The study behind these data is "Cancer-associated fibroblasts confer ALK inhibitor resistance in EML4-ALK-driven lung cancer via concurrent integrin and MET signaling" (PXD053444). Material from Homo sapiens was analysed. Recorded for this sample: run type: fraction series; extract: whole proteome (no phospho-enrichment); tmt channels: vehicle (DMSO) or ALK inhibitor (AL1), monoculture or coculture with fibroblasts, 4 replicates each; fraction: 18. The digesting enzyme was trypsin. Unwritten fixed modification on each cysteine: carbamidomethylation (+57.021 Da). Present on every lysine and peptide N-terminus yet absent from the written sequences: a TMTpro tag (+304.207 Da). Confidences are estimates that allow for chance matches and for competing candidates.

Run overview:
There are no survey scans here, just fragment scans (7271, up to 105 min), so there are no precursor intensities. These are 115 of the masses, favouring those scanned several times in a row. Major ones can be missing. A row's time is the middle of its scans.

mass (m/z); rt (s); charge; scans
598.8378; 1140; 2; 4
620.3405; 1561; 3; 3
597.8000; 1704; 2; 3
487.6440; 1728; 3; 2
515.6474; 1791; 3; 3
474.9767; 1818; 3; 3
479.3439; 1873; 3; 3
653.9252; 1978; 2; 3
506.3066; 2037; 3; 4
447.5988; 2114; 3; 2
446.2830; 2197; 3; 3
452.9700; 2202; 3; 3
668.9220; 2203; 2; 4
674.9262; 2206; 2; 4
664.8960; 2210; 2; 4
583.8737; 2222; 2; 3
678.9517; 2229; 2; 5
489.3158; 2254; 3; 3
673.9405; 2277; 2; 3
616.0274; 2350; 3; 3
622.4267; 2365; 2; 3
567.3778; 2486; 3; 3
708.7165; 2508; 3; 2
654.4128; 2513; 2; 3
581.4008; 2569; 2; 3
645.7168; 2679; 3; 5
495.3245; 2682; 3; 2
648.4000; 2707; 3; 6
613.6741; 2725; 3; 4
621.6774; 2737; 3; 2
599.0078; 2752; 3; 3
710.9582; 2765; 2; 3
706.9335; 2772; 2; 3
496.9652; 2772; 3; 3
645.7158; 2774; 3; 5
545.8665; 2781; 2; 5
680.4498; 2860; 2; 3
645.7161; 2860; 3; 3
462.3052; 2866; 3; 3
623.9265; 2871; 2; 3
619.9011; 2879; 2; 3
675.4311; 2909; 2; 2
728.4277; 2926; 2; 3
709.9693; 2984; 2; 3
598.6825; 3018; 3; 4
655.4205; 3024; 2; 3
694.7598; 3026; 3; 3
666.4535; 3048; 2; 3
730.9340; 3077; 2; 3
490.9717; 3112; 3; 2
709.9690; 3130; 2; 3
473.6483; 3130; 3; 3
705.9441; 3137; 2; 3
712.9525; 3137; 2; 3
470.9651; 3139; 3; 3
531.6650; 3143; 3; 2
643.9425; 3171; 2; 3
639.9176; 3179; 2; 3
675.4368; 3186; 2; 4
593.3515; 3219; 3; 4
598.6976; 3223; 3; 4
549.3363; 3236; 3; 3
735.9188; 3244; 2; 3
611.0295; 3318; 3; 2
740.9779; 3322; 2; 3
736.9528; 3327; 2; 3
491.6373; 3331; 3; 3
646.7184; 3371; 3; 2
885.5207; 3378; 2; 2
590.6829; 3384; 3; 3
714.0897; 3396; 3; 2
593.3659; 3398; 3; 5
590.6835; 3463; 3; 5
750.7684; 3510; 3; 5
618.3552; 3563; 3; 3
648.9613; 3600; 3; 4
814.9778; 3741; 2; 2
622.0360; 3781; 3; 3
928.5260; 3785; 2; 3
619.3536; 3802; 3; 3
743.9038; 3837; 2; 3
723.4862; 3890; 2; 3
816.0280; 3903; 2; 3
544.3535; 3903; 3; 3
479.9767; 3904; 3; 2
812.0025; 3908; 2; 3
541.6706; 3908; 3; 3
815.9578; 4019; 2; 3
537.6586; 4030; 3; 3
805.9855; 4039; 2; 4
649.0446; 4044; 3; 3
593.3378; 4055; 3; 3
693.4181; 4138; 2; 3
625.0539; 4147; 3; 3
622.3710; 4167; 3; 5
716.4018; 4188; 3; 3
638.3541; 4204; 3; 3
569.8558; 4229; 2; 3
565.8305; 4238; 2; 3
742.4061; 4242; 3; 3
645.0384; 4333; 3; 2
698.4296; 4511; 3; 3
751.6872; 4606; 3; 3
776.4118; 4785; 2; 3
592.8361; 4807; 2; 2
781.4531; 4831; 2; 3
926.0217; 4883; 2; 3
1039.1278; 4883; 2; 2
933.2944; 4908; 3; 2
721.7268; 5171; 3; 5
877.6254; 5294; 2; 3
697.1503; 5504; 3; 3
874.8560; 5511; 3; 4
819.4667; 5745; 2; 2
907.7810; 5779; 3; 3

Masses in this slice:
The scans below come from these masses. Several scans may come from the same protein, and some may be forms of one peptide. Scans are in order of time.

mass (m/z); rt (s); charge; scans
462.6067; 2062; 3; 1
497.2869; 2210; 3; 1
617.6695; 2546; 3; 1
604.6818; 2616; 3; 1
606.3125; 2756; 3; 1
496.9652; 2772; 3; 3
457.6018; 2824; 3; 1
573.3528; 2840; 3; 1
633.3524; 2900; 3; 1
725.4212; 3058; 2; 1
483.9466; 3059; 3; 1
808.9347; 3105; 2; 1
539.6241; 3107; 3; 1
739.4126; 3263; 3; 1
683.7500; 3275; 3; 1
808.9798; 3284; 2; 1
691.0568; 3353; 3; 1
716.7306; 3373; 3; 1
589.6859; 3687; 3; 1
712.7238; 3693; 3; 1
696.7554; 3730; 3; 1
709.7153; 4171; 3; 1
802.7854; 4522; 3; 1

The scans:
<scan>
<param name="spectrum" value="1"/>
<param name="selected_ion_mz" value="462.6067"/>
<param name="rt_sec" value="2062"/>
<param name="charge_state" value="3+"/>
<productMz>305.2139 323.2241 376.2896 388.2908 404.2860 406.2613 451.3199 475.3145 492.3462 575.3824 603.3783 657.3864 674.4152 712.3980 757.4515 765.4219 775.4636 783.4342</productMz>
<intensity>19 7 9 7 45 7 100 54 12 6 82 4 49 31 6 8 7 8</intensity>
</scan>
Sequence: VAQATCK
Estimated confidence: near certain
From: Hydroxymethylglutaryl-CoA lyase, mitochondrial (HMGCL, P35914)
Explained peaks: {"305.2139": "whole tag", "376.2896": "a1", "404.2860": "b1", "451.3199": "y1", "475.3145": "b2", "575.3824": "a3", "603.3783": "b3", "657.3864": "b4-NH3", "674.4152": "b4", "712.3980": "y3", "757.4515": "b5-H2O", "765.4219": "y4-H2O", "775.4636": "b5", "783.4342": "y4"}

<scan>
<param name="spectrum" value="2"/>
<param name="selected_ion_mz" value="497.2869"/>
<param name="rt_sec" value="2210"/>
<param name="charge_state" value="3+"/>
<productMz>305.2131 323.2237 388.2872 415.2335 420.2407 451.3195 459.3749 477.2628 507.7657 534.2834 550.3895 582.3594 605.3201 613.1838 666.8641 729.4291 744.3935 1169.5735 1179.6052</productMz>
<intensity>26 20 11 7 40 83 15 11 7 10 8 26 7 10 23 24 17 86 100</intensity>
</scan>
Sequence: DNARFMK
Estimated confidence: near certain
From: Protein transport protein Sec23B (SEC23B, Q15437)
Explained peaks: {"305.2131": "whole tag", "420.2407": "b1", "451.3195": "y1", "534.2834": "b2", "582.3594": "y2", "605.3201": "b3", "729.4291": "y3", "744.3935": "b4-NH3"}

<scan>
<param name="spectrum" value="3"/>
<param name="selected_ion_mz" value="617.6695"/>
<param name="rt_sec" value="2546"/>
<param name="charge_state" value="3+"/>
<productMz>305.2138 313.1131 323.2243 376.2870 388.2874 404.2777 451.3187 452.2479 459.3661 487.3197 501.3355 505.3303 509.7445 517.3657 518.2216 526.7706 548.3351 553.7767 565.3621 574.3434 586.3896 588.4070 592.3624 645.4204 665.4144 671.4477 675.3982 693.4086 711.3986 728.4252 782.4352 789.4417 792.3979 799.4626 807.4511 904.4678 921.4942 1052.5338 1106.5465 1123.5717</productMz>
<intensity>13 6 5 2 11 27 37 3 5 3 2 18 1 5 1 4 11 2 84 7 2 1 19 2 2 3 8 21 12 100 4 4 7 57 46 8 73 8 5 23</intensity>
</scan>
Sequence: VTSTNNMAYNK
Estimated confidence: near certain
From: PDZ and LIM domain protein 5 (PDLIM5, Q96HC4)
Explained peaks: {"305.2138": "whole tag", "376.2870": "a1", "404.2777": "b1", "451.3187": "y1", "487.3197": "b2-H2O", "505.3303": "b2", "548.3351": "y2-NH3", "565.3621": "y2", "592.3624": "b3", "665.4144": "a4", "675.3982": "b4-H2O", "693.4086": "b4", "711.3986": "y3-NH3", "728.4252": "y3", "782.4352": "y4-NH3", "789.4417": "b5-H2O", "799.4626": "y4", "807.4511": "b5", "904.4678": "b6-NH3", "921.4942": "b6", "1052.5338": "b7", "1106.5465": "b8-NH3", "1123.5717": "b8"}

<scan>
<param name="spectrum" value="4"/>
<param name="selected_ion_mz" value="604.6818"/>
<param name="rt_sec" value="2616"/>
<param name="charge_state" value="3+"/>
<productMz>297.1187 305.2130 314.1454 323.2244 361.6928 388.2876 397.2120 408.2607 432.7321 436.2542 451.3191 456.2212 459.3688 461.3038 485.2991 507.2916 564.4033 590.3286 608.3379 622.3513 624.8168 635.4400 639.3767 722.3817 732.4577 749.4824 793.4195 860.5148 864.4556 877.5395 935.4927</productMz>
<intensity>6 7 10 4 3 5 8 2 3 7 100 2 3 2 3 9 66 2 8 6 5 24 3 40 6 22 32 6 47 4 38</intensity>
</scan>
Sequence: MATNAAAQNAIK
Estimated confidence: near certain
From: Talin-1 (TLN1, Q9Y490)
Explained peaks: {"305.2130": "whole tag", "314.1454": "internal AQN", "408.2607": "a1", "436.2542": "b1", "451.3191": "y1", "507.2916": "b2", "564.4033": "y2", "590.3286": "b3-H2O", "608.3379": "b3", "635.4400": "y3", "722.3817": "b4", "732.4577": "y4-NH3", "749.4824": "y4", "793.4195": "b5", "860.5148": "y5-NH3", "864.4556": "b6", "877.5395": "y5", "935.4927": "b7"}

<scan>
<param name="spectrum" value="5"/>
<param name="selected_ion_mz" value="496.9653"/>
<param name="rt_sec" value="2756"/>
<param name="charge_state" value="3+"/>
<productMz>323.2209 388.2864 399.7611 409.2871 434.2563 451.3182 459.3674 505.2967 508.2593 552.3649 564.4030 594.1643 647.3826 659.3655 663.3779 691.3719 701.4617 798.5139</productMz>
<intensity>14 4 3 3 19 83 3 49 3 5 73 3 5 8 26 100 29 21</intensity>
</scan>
Sequence: EAWPHIK
Estimated confidence: near certain
From: 6-phosphogluconate dehydrogenase, decarboxylating (PGD, P52209)
Explained peaks: {"399.7611": "y4²⁺", "434.2563": "b1", "451.3182": "y1", "505.2967": "b2", "564.4030": "y2", "663.3779": "a3", "691.3719": "b3", "701.4617": "y3", "798.5139": "y4"}

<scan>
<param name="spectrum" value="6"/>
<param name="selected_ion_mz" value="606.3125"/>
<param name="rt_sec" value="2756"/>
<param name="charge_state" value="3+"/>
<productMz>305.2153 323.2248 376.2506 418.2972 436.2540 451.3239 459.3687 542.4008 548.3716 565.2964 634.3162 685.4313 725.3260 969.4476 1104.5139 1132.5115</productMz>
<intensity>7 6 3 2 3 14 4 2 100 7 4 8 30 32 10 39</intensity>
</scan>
Sequence: MECPFYHPK
Estimated confidence: very likely
From: Zinc finger CCCH domain-containing protein 14 (ZC3H14, Q6PJT7)
Explained peaks: {"305.2153": "whole tag", "436.2540": "b1", "451.3239": "y1", "548.3716": "y2", "565.2964": "b2", "685.4313": "y3", "725.3260": "b3", "969.4476": "b5", "1104.5139": "a6", "1132.5115": "b6"}

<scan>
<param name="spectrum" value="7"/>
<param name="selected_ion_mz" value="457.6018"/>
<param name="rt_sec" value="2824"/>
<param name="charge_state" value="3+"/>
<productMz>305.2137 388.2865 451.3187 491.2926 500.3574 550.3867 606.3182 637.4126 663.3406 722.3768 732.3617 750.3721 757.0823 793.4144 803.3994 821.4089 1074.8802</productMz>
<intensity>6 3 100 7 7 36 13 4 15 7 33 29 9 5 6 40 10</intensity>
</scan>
Sequence: WDGSAVK
Estimated confidence: near certain
From: Signal peptidase complex subunit 2 (SPCS2, Q15005)
Explained peaks: {"305.2137": "whole tag", "451.3187": "y1", "491.2926": "b1", "550.3867": "y2", "606.3182": "b2", "663.3406": "b3", "722.3768": "a4", "732.3617": "b4-H2O", "750.3721": "b4", "793.4144": "a5", "803.3994": "b5-H2O", "821.4089": "b5"}

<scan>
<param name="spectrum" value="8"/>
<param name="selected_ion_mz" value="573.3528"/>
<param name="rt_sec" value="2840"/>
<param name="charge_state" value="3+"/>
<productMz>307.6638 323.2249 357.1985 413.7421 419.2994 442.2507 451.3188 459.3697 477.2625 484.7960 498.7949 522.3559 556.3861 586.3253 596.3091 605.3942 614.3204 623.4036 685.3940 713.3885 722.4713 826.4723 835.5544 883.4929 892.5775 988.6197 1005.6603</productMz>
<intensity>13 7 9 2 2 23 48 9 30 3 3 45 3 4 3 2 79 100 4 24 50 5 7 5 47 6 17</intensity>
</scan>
Sequence: GDHVIGIVTAK
Estimated confidence: near certain
From: Exosome complex component RRP40 (EXOSC3, Q9NQT5)
Explained peaks: {"307.6638": "b3²⁺", "357.1985": "b4²⁺", "413.7421": "b5²⁺", "442.2507": "b6²⁺", "451.3188": "y1", "477.2625": "b2", "498.7949": "b7²⁺", "522.3559": "y2", "586.3253": "a3", "596.3091": "b3-H2O", "605.3942": "y3-H2O", "614.3204": "b3", "623.4036": "y3", "685.3940": "a4", "713.3885": "b4", "722.4713": "y4", "826.4723": "b5", "835.5544": "y5", "883.4929": "b6", "892.5775": "y6", "1005.6603": "y7"}

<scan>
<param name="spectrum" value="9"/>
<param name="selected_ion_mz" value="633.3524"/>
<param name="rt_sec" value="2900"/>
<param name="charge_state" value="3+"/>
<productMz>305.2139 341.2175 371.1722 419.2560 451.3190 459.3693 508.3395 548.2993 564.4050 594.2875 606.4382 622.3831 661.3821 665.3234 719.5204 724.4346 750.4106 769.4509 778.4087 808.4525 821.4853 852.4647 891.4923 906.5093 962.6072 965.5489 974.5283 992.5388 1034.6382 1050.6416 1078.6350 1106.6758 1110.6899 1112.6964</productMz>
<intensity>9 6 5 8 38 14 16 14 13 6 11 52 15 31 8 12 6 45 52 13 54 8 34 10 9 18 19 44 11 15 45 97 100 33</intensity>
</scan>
Sequence: CEAIITHFNGK
Estimated confidence: near certain
From: RNA-binding motif, single-stranded-interacting protein 2 (RBMS2, Q15434)
Explained peaks: {"305.2139": "whole tag", "451.3190": "y1", "508.3395": "y2", "594.2875": "b2", "622.3831": "y3", "665.3234": "b3", "750.4106": "a4", "769.4509": "y4", "778.4087": "b4", "891.4923": "b5", "906.5093": "y5", "974.5283": "b6-H2O", "992.5388": "b6"}

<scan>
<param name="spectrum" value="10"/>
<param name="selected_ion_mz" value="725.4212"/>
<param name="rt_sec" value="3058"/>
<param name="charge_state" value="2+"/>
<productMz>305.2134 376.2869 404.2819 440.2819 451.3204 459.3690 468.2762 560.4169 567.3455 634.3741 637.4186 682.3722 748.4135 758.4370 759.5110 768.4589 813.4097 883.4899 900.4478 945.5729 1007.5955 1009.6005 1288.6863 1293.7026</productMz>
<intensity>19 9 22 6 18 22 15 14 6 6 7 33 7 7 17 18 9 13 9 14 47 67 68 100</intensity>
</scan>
Sequence: YVDMSVK
Estimated confidence: very likely
From: ATP synthase peripheral stalk subunit OSCP, mitochondrial (ATP5PO, P48047)
Explained peaks: {"305.2134": "whole tag", "440.2819": "a1", "451.3204": "y1", "468.2762": "b1", "567.3455": "b2", "637.4186": "y3", "682.3722": "b3", "768.4589": "y4", "813.4097": "b4", "883.4899": "y5", "900.4478": "b5"}

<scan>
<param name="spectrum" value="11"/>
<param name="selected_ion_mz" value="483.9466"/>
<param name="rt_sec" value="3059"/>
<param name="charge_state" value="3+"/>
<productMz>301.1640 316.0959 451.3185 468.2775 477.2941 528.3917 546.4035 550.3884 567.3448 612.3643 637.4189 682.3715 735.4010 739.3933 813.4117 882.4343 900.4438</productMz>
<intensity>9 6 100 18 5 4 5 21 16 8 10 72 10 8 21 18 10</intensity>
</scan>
Same neutral mass as scan 10, in a different charge state and at about the same time. The peaks in common include that scan's b1, b2, b3, b4, b5, y1 and y3.
Sequence: YVDMSVK
Estimated confidence: near certain
From: ATP synthase peripheral stalk subunit OSCP, mitochondrial (ATP5PO, P48047)
Explained peaks: {"451.3185": "y1", "468.2775": "b1", "550.3884": "y2", "567.3448": "b2", "637.4189": "y3", "682.3715": "b3", "813.4117": "b4", "882.4343": "b5-H2O", "900.4438": "b5"}

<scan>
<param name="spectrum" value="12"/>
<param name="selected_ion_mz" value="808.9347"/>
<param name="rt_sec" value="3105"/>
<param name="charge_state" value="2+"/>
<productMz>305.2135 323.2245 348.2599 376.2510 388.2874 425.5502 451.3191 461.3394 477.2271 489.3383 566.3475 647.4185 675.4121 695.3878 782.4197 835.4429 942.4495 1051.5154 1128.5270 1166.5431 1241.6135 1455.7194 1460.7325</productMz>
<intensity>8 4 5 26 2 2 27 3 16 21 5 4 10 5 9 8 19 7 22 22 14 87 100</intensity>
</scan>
Sequence: ALWCSEDK
Estimated confidence: near certain
From: Serine-threonine kinase receptor-associated protein (STRAP, Q9Y3F4)
Explained peaks: {"305.2135": "whole tag", "348.2599": "a1", "376.2510": "b1", "451.3191": "y1", "461.3394": "a2", "489.3383": "b2", "566.3475": "y2", "647.4185": "a3", "675.4121": "b3", "695.3878": "y3", "782.4197": "y4", "835.4429": "b4", "942.4495": "y5", "1051.5154": "b6", "1128.5270": "y6", "1166.5431": "b7", "1241.6135": "y7"}

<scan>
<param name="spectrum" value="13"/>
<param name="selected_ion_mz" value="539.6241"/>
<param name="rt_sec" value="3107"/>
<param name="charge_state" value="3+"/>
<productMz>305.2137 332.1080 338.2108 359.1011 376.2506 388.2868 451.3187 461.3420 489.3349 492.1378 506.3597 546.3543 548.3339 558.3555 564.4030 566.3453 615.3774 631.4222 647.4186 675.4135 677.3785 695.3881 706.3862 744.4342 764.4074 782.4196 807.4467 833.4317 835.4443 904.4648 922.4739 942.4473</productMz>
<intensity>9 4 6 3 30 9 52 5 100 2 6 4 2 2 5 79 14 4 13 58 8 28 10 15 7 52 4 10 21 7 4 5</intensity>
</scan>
The same neutral mass as scan 12, in a different charge state and at about the same time. The peaks in common include that scan's b2, b3, b4, y1, y2, y3, y4 and y5.
Sequence: ALWCSEDK
Estimated confidence: near certain
From: Serine-threonine kinase receptor-associated protein (STRAP, Q9Y3F4)
Explained peaks: {"305.2137": "whole tag", "332.1080": "internal SED", "376.2506": "b1", "451.3187": "y1", "461.3420": "a2", "489.3349": "b2", "492.1378": "internal CSED", "548.3339": "y2-H2O", "566.3453": "y2", "647.4186": "a3", "675.4135": "b3", "677.3785": "y3-H2O", "695.3881": "y3", "764.4074": "y4-H2O", "782.4196": "y4", "807.4467": "a4", "835.4443": "b4", "904.4648": "b5-H2O", "922.4739": "b5", "942.4473": "y5"}

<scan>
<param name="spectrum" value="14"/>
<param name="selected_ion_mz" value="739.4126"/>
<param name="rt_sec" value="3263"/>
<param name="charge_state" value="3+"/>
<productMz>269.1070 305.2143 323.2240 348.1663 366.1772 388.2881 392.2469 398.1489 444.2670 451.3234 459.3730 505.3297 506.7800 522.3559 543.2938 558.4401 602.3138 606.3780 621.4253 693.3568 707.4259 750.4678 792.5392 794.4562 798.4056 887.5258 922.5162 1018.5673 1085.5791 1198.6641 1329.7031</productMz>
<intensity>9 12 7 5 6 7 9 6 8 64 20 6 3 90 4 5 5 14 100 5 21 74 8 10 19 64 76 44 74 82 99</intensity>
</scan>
Sequence: SLTTSQYLMHEVAK
Estimated confidence: near certain
From: Constitutive coactivator of PPAR-gamma-like protein 1 (FAM120A, Q9NZB2)
Explained peaks: {"269.1070": "internal MH", "305.2143": "whole tag", "348.1663": "internal HEV-H2O", "366.1772": "internal HEV", "392.2469": "b1", "398.1489": "internal MHE", "444.2670": "y5²⁺", "451.3234": "y1", "505.3297": "b2", "522.3559": "y2", "606.3780": "b3", "621.4253": "y3", "707.4259": "b4", "750.4678": "y4", "794.4562": "b5", "798.4056": "b11²⁺", "887.5258": "y5", "922.5162": "b6", "1018.5673": "y6", "1085.5791": "b7", "1198.6641": "b8", "1329.7031": "b9"}

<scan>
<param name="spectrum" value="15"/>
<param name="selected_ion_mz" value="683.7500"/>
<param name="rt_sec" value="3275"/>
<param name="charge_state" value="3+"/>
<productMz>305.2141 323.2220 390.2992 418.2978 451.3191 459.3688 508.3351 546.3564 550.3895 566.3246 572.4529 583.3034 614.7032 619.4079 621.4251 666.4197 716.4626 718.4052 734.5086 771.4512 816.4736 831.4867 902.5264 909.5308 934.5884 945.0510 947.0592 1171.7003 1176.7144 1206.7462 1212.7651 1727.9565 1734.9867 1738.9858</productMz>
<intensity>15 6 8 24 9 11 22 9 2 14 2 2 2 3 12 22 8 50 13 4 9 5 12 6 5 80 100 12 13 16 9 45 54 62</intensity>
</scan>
Sequence: IQGDLAGRAEILGK
Estimated confidence: near certain
From: Junctional adhesion molecule C (JAM3, Q9BX67)
Explained peaks: {"305.2141": "whole tag", "390.2992": "a1", "418.2978": "b1", "451.3191": "y1", "546.3564": "b2", "621.4251": "y3", "666.4197": "y10²⁺", "718.4052": "b4", "734.5086": "y4", "771.4512": "b12²⁺", "816.4736": "y13²⁺", "831.4867": "b5", "902.5264": "b6", "934.5884": "y6"}

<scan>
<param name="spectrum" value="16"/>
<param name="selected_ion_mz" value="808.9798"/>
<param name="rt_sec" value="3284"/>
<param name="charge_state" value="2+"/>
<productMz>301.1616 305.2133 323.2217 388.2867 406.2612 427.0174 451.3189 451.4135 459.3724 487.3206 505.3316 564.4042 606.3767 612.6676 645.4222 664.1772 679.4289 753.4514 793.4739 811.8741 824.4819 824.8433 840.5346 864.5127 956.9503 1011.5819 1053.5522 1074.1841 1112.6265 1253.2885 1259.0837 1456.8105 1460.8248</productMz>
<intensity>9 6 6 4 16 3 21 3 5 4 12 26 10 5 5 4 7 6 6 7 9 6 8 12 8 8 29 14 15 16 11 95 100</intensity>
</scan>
Sequence: TVTFANDLK
Estimated confidence: near certain
From: Inhibitor of nuclear factor kappa-B kinase-interacting protein (IKBIP, Q70UQ0)
Explained peaks: {"305.2133": "whole tag", "406.2612": "b1", "451.3189": "y1", "487.3206": "b2-H2O", "505.3316": "b2", "564.4042": "y2", "606.3767": "b3", "679.4289": "y3", "753.4514": "b4", "793.4739": "y4", "824.4819": "b5", "864.5127": "y5", "1011.5819": "y6", "1053.5522": "b7", "1112.6265": "y7"}

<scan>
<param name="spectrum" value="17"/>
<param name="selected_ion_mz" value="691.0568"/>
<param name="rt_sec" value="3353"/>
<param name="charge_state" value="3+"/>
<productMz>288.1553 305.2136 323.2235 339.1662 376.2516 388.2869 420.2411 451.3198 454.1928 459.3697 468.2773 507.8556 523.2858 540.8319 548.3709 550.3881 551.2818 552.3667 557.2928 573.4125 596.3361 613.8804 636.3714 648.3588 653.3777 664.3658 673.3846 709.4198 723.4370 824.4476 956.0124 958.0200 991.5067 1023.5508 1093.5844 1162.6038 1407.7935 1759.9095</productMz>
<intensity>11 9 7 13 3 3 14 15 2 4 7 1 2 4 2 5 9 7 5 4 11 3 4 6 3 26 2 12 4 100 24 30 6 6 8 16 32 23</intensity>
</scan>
Sequence: DMIPTEMQRLTK
Estimated confidence: near certain
From: Rho guanine nucleotide exchange factor 1 (ARHGEF1, Q92888)
Explained peaks: {"305.2136": "whole tag", "420.2411": "b1", "451.3198": "y1", "523.2858": "a2", "540.8319": "y6²⁺", "551.2818": "b2", "552.3667": "y2", "636.3714": "a3", "664.3658": "b3", "991.5067": "b6", "1407.7935": "y9"}

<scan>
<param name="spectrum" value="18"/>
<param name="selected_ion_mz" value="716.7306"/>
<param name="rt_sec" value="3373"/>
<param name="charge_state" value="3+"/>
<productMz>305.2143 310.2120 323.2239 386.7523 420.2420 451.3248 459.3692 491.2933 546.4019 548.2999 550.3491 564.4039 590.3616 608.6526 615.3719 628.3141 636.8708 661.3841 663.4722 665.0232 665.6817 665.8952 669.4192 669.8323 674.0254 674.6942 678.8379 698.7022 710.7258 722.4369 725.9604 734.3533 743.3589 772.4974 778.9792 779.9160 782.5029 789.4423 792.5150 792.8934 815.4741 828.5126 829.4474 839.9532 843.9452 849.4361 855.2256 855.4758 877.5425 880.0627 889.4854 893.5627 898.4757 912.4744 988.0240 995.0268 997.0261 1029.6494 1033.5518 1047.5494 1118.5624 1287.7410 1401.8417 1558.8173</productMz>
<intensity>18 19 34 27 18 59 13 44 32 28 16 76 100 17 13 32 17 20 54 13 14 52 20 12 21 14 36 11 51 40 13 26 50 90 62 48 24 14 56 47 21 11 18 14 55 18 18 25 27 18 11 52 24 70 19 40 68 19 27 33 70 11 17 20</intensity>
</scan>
Sequence: WVPQMGDHTEVLK
Estimated confidence: near certain
From: Hydroxymethylglutaryl-CoA lyase, mitochondrial (HMGCL, P35914)
Explained peaks: {"305.2143": "whole tag", "451.3248": "y1", "491.2933": "b1", "564.4039": "y2", "590.3616": "b2", "628.3141": "b8²⁺", "663.4722": "y3", "669.8323": "b9-H2O²⁺", "678.8379": "b9²⁺", "710.7258": "precursor-H2O³⁺", "734.3533": "b10-H2O²⁺", "743.3589": "b10²⁺", "779.9160": "y11²⁺", "792.5150": "y4", "792.8934": "b11²⁺", "815.4741": "b4", "829.4474": "y12²⁺", "849.4361": "b12²⁺", "893.5627": "y5", "1118.5624": "b7", "1558.8173": "y11"}

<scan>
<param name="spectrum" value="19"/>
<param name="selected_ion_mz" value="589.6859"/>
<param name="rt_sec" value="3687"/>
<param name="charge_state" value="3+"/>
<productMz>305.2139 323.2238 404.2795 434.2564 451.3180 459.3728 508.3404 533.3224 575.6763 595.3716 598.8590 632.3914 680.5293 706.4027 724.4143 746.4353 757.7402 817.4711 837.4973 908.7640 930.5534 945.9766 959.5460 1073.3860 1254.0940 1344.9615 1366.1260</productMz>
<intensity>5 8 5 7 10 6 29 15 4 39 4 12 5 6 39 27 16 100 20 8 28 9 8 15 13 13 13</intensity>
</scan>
Sequence: EVVNAIIESGK
Estimated confidence: near certain
From: LanC-like protein 2 (LANCL2, Q9NS86)
Explained peaks: {"305.2139": "whole tag", "434.2564": "b1", "451.3180": "y1", "508.3404": "y2", "533.3224": "b2", "595.3716": "y3", "632.3914": "b3", "706.4027": "y4-H2O", "724.4143": "y4", "746.4353": "b4", "817.4711": "b5", "837.4973": "y5", "930.5534": "b6"}

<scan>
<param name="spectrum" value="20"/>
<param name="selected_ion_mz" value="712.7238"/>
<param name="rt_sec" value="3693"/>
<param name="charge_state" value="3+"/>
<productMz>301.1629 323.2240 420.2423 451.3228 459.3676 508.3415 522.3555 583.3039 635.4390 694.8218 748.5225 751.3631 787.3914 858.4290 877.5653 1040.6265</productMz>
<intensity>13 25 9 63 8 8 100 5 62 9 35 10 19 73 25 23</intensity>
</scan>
Sequence: DYFGAHTYELLAK
Estimated confidence: near certain
From: 6-phosphogluconate dehydrogenase, decarboxylating (PGD, P52209)
Explained peaks: {"420.2423": "b1", "451.3228": "y1", "522.3555": "y2", "583.3039": "b2", "635.4390": "y3", "694.8218": "b9²⁺", "748.5225": "y4", "751.3631": "b10²⁺", "787.3914": "b4", "858.4290": "b5", "877.5653": "y5", "1040.6265": "y6"}

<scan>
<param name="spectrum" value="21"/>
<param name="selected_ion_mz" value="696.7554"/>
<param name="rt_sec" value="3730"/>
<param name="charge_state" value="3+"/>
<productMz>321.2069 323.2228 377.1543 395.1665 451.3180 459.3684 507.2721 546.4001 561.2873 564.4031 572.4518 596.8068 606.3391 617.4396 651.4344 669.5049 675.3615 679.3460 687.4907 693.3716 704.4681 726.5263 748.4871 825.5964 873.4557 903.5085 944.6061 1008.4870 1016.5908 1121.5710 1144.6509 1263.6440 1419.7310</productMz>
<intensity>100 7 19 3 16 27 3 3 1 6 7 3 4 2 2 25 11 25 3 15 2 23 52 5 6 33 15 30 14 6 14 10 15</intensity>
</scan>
Sequence: SDVSPIIQPVPSIK
Estimated confidence: near certain
From: Ubiquitin carboxyl-terminal hydrolase 8 (USP8, P40818)
Explained peaks: {"451.3180": "y1", "507.2721": "b2", "564.4031": "y2", "606.3391": "b3", "651.4344": "y3", "675.3615": "b4-H2O", "693.3716": "b4", "748.4871": "y4", "903.5085": "b6", "944.6061": "y6", "1016.5908": "b7", "1144.6509": "b8"}

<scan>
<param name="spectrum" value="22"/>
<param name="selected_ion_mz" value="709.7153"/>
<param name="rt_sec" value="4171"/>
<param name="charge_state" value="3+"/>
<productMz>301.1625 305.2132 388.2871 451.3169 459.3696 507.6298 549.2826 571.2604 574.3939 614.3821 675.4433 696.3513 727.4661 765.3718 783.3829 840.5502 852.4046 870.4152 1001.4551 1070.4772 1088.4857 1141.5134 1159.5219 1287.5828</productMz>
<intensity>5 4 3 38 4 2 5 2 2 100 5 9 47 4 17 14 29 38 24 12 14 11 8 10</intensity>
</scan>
Sequence: EDFSSMSAQLLYK
Estimated confidence: near certain
From: Rabankyrin-5 (ANKFY1, Q9P2R3)
Explained peaks: {"305.2132": "whole tag", "451.3169": "y1", "549.2826": "b2", "614.3821": "y2", "696.3513": "b3", "727.4661": "y3", "765.3718": "b4-H2O", "783.3829": "b4", "840.5502": "y4", "852.4046": "b5-H2O", "870.4152": "b5", "1001.4551": "b6", "1070.4772": "b7-H2O", "1088.4857": "b7", "1141.5134": "b8-H2O", "1159.5219": "b8", "1287.5828": "b9"}

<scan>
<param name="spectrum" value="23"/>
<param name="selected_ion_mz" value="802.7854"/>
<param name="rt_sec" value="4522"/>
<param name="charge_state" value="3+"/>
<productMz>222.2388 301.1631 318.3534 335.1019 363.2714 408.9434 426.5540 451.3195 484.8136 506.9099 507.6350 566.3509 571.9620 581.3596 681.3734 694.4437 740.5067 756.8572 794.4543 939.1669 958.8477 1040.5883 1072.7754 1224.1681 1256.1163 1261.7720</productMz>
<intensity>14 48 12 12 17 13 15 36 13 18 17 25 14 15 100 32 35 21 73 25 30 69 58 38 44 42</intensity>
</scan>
Sequence: YILSGEGAGTIFVIDDK
Estimated confidence: very likely
From: Cadherin-11 (CDH11, P55287)
Explained peaks: {"451.3195": "y1", "566.3509": "y2", "581.3596": "b2", "681.3734": "y3", "694.4437": "b3", "794.4543": "y4", "1040.5883": "y6"}

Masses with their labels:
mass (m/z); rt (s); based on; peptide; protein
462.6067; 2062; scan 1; VAQATCK; HMGCL
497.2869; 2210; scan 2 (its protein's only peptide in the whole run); DNARFMK; SEC23B (rests on one peptide)
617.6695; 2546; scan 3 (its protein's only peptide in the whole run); VTSTNNMAYNK; PDLIM5 (rests on one peptide)
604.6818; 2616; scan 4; MATNAAAQNAIK; TLN1
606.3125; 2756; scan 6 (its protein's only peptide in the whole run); MECPFYHPK; ZC3H14 (rests on one peptide)
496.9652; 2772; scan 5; EAWPHIK; PGD
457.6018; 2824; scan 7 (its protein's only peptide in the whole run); WDGSAVK; SPCS2 (rests on one peptide)
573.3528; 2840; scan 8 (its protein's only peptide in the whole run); GDHVIGIVTAK; EXOSC3 (rests on one peptide)
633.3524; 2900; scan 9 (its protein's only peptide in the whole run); CEAIITHFNGK; RBMS2 (rests on one peptide)
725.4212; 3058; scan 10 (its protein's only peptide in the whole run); YVDMSVK; ATP5PO (rests on one peptide)
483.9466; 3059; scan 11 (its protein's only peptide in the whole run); YVDMSVK; ATP5PO (rests on one peptide)
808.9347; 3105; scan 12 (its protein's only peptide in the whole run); ALWCSEDK; STRAP (rests on one peptide)
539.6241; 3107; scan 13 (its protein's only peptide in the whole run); ALWCSEDK; STRAP (rests on one peptide)
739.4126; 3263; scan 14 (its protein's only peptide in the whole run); SLTTSQYLMHEVAK; FAM120A (rests on one peptide)
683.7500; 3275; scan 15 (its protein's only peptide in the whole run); IQGDLAGRAEILGK; JAM3 (rests on one peptide)
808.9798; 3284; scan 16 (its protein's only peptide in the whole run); TVTFANDLK; IKBIP (rests on one peptide)
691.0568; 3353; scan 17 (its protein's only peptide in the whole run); DMIPTEMQRLTK; ARHGEF1 (rests on one peptide)
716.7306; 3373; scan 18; WVPQMGDHTEVLK; HMGCL
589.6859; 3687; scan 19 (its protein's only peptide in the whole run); EVVNAIIESGK; LANCL2 (rests on one peptide)
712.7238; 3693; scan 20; DYFGAHTYELLAK; PGD
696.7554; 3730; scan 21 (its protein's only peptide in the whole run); SDVSPIIQPVPSIK; USP8 (rests on one peptide)
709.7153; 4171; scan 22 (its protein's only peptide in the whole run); EDFSSMSAQLLYK; ANKFY1 (rests on one peptide)
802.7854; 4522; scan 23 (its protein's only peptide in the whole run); YILSGEGAGTIFVIDDK; CDH11 (rests on one peptide)

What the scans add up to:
- Scans 1 and 18: 2 peptides of Hydroxymethylglutaryl-CoA lyase, mitochondrial (HMGCL, P35914). These scans cover residues 81-93 and 318-324 of its 325 residues.
- Scans 5 and 20: 2 peptides of 6-phosphogluconate dehydrogenase, decarboxylating (PGD, P52209). These scans cover residues 148-154 and 448-460 of its 483 residues.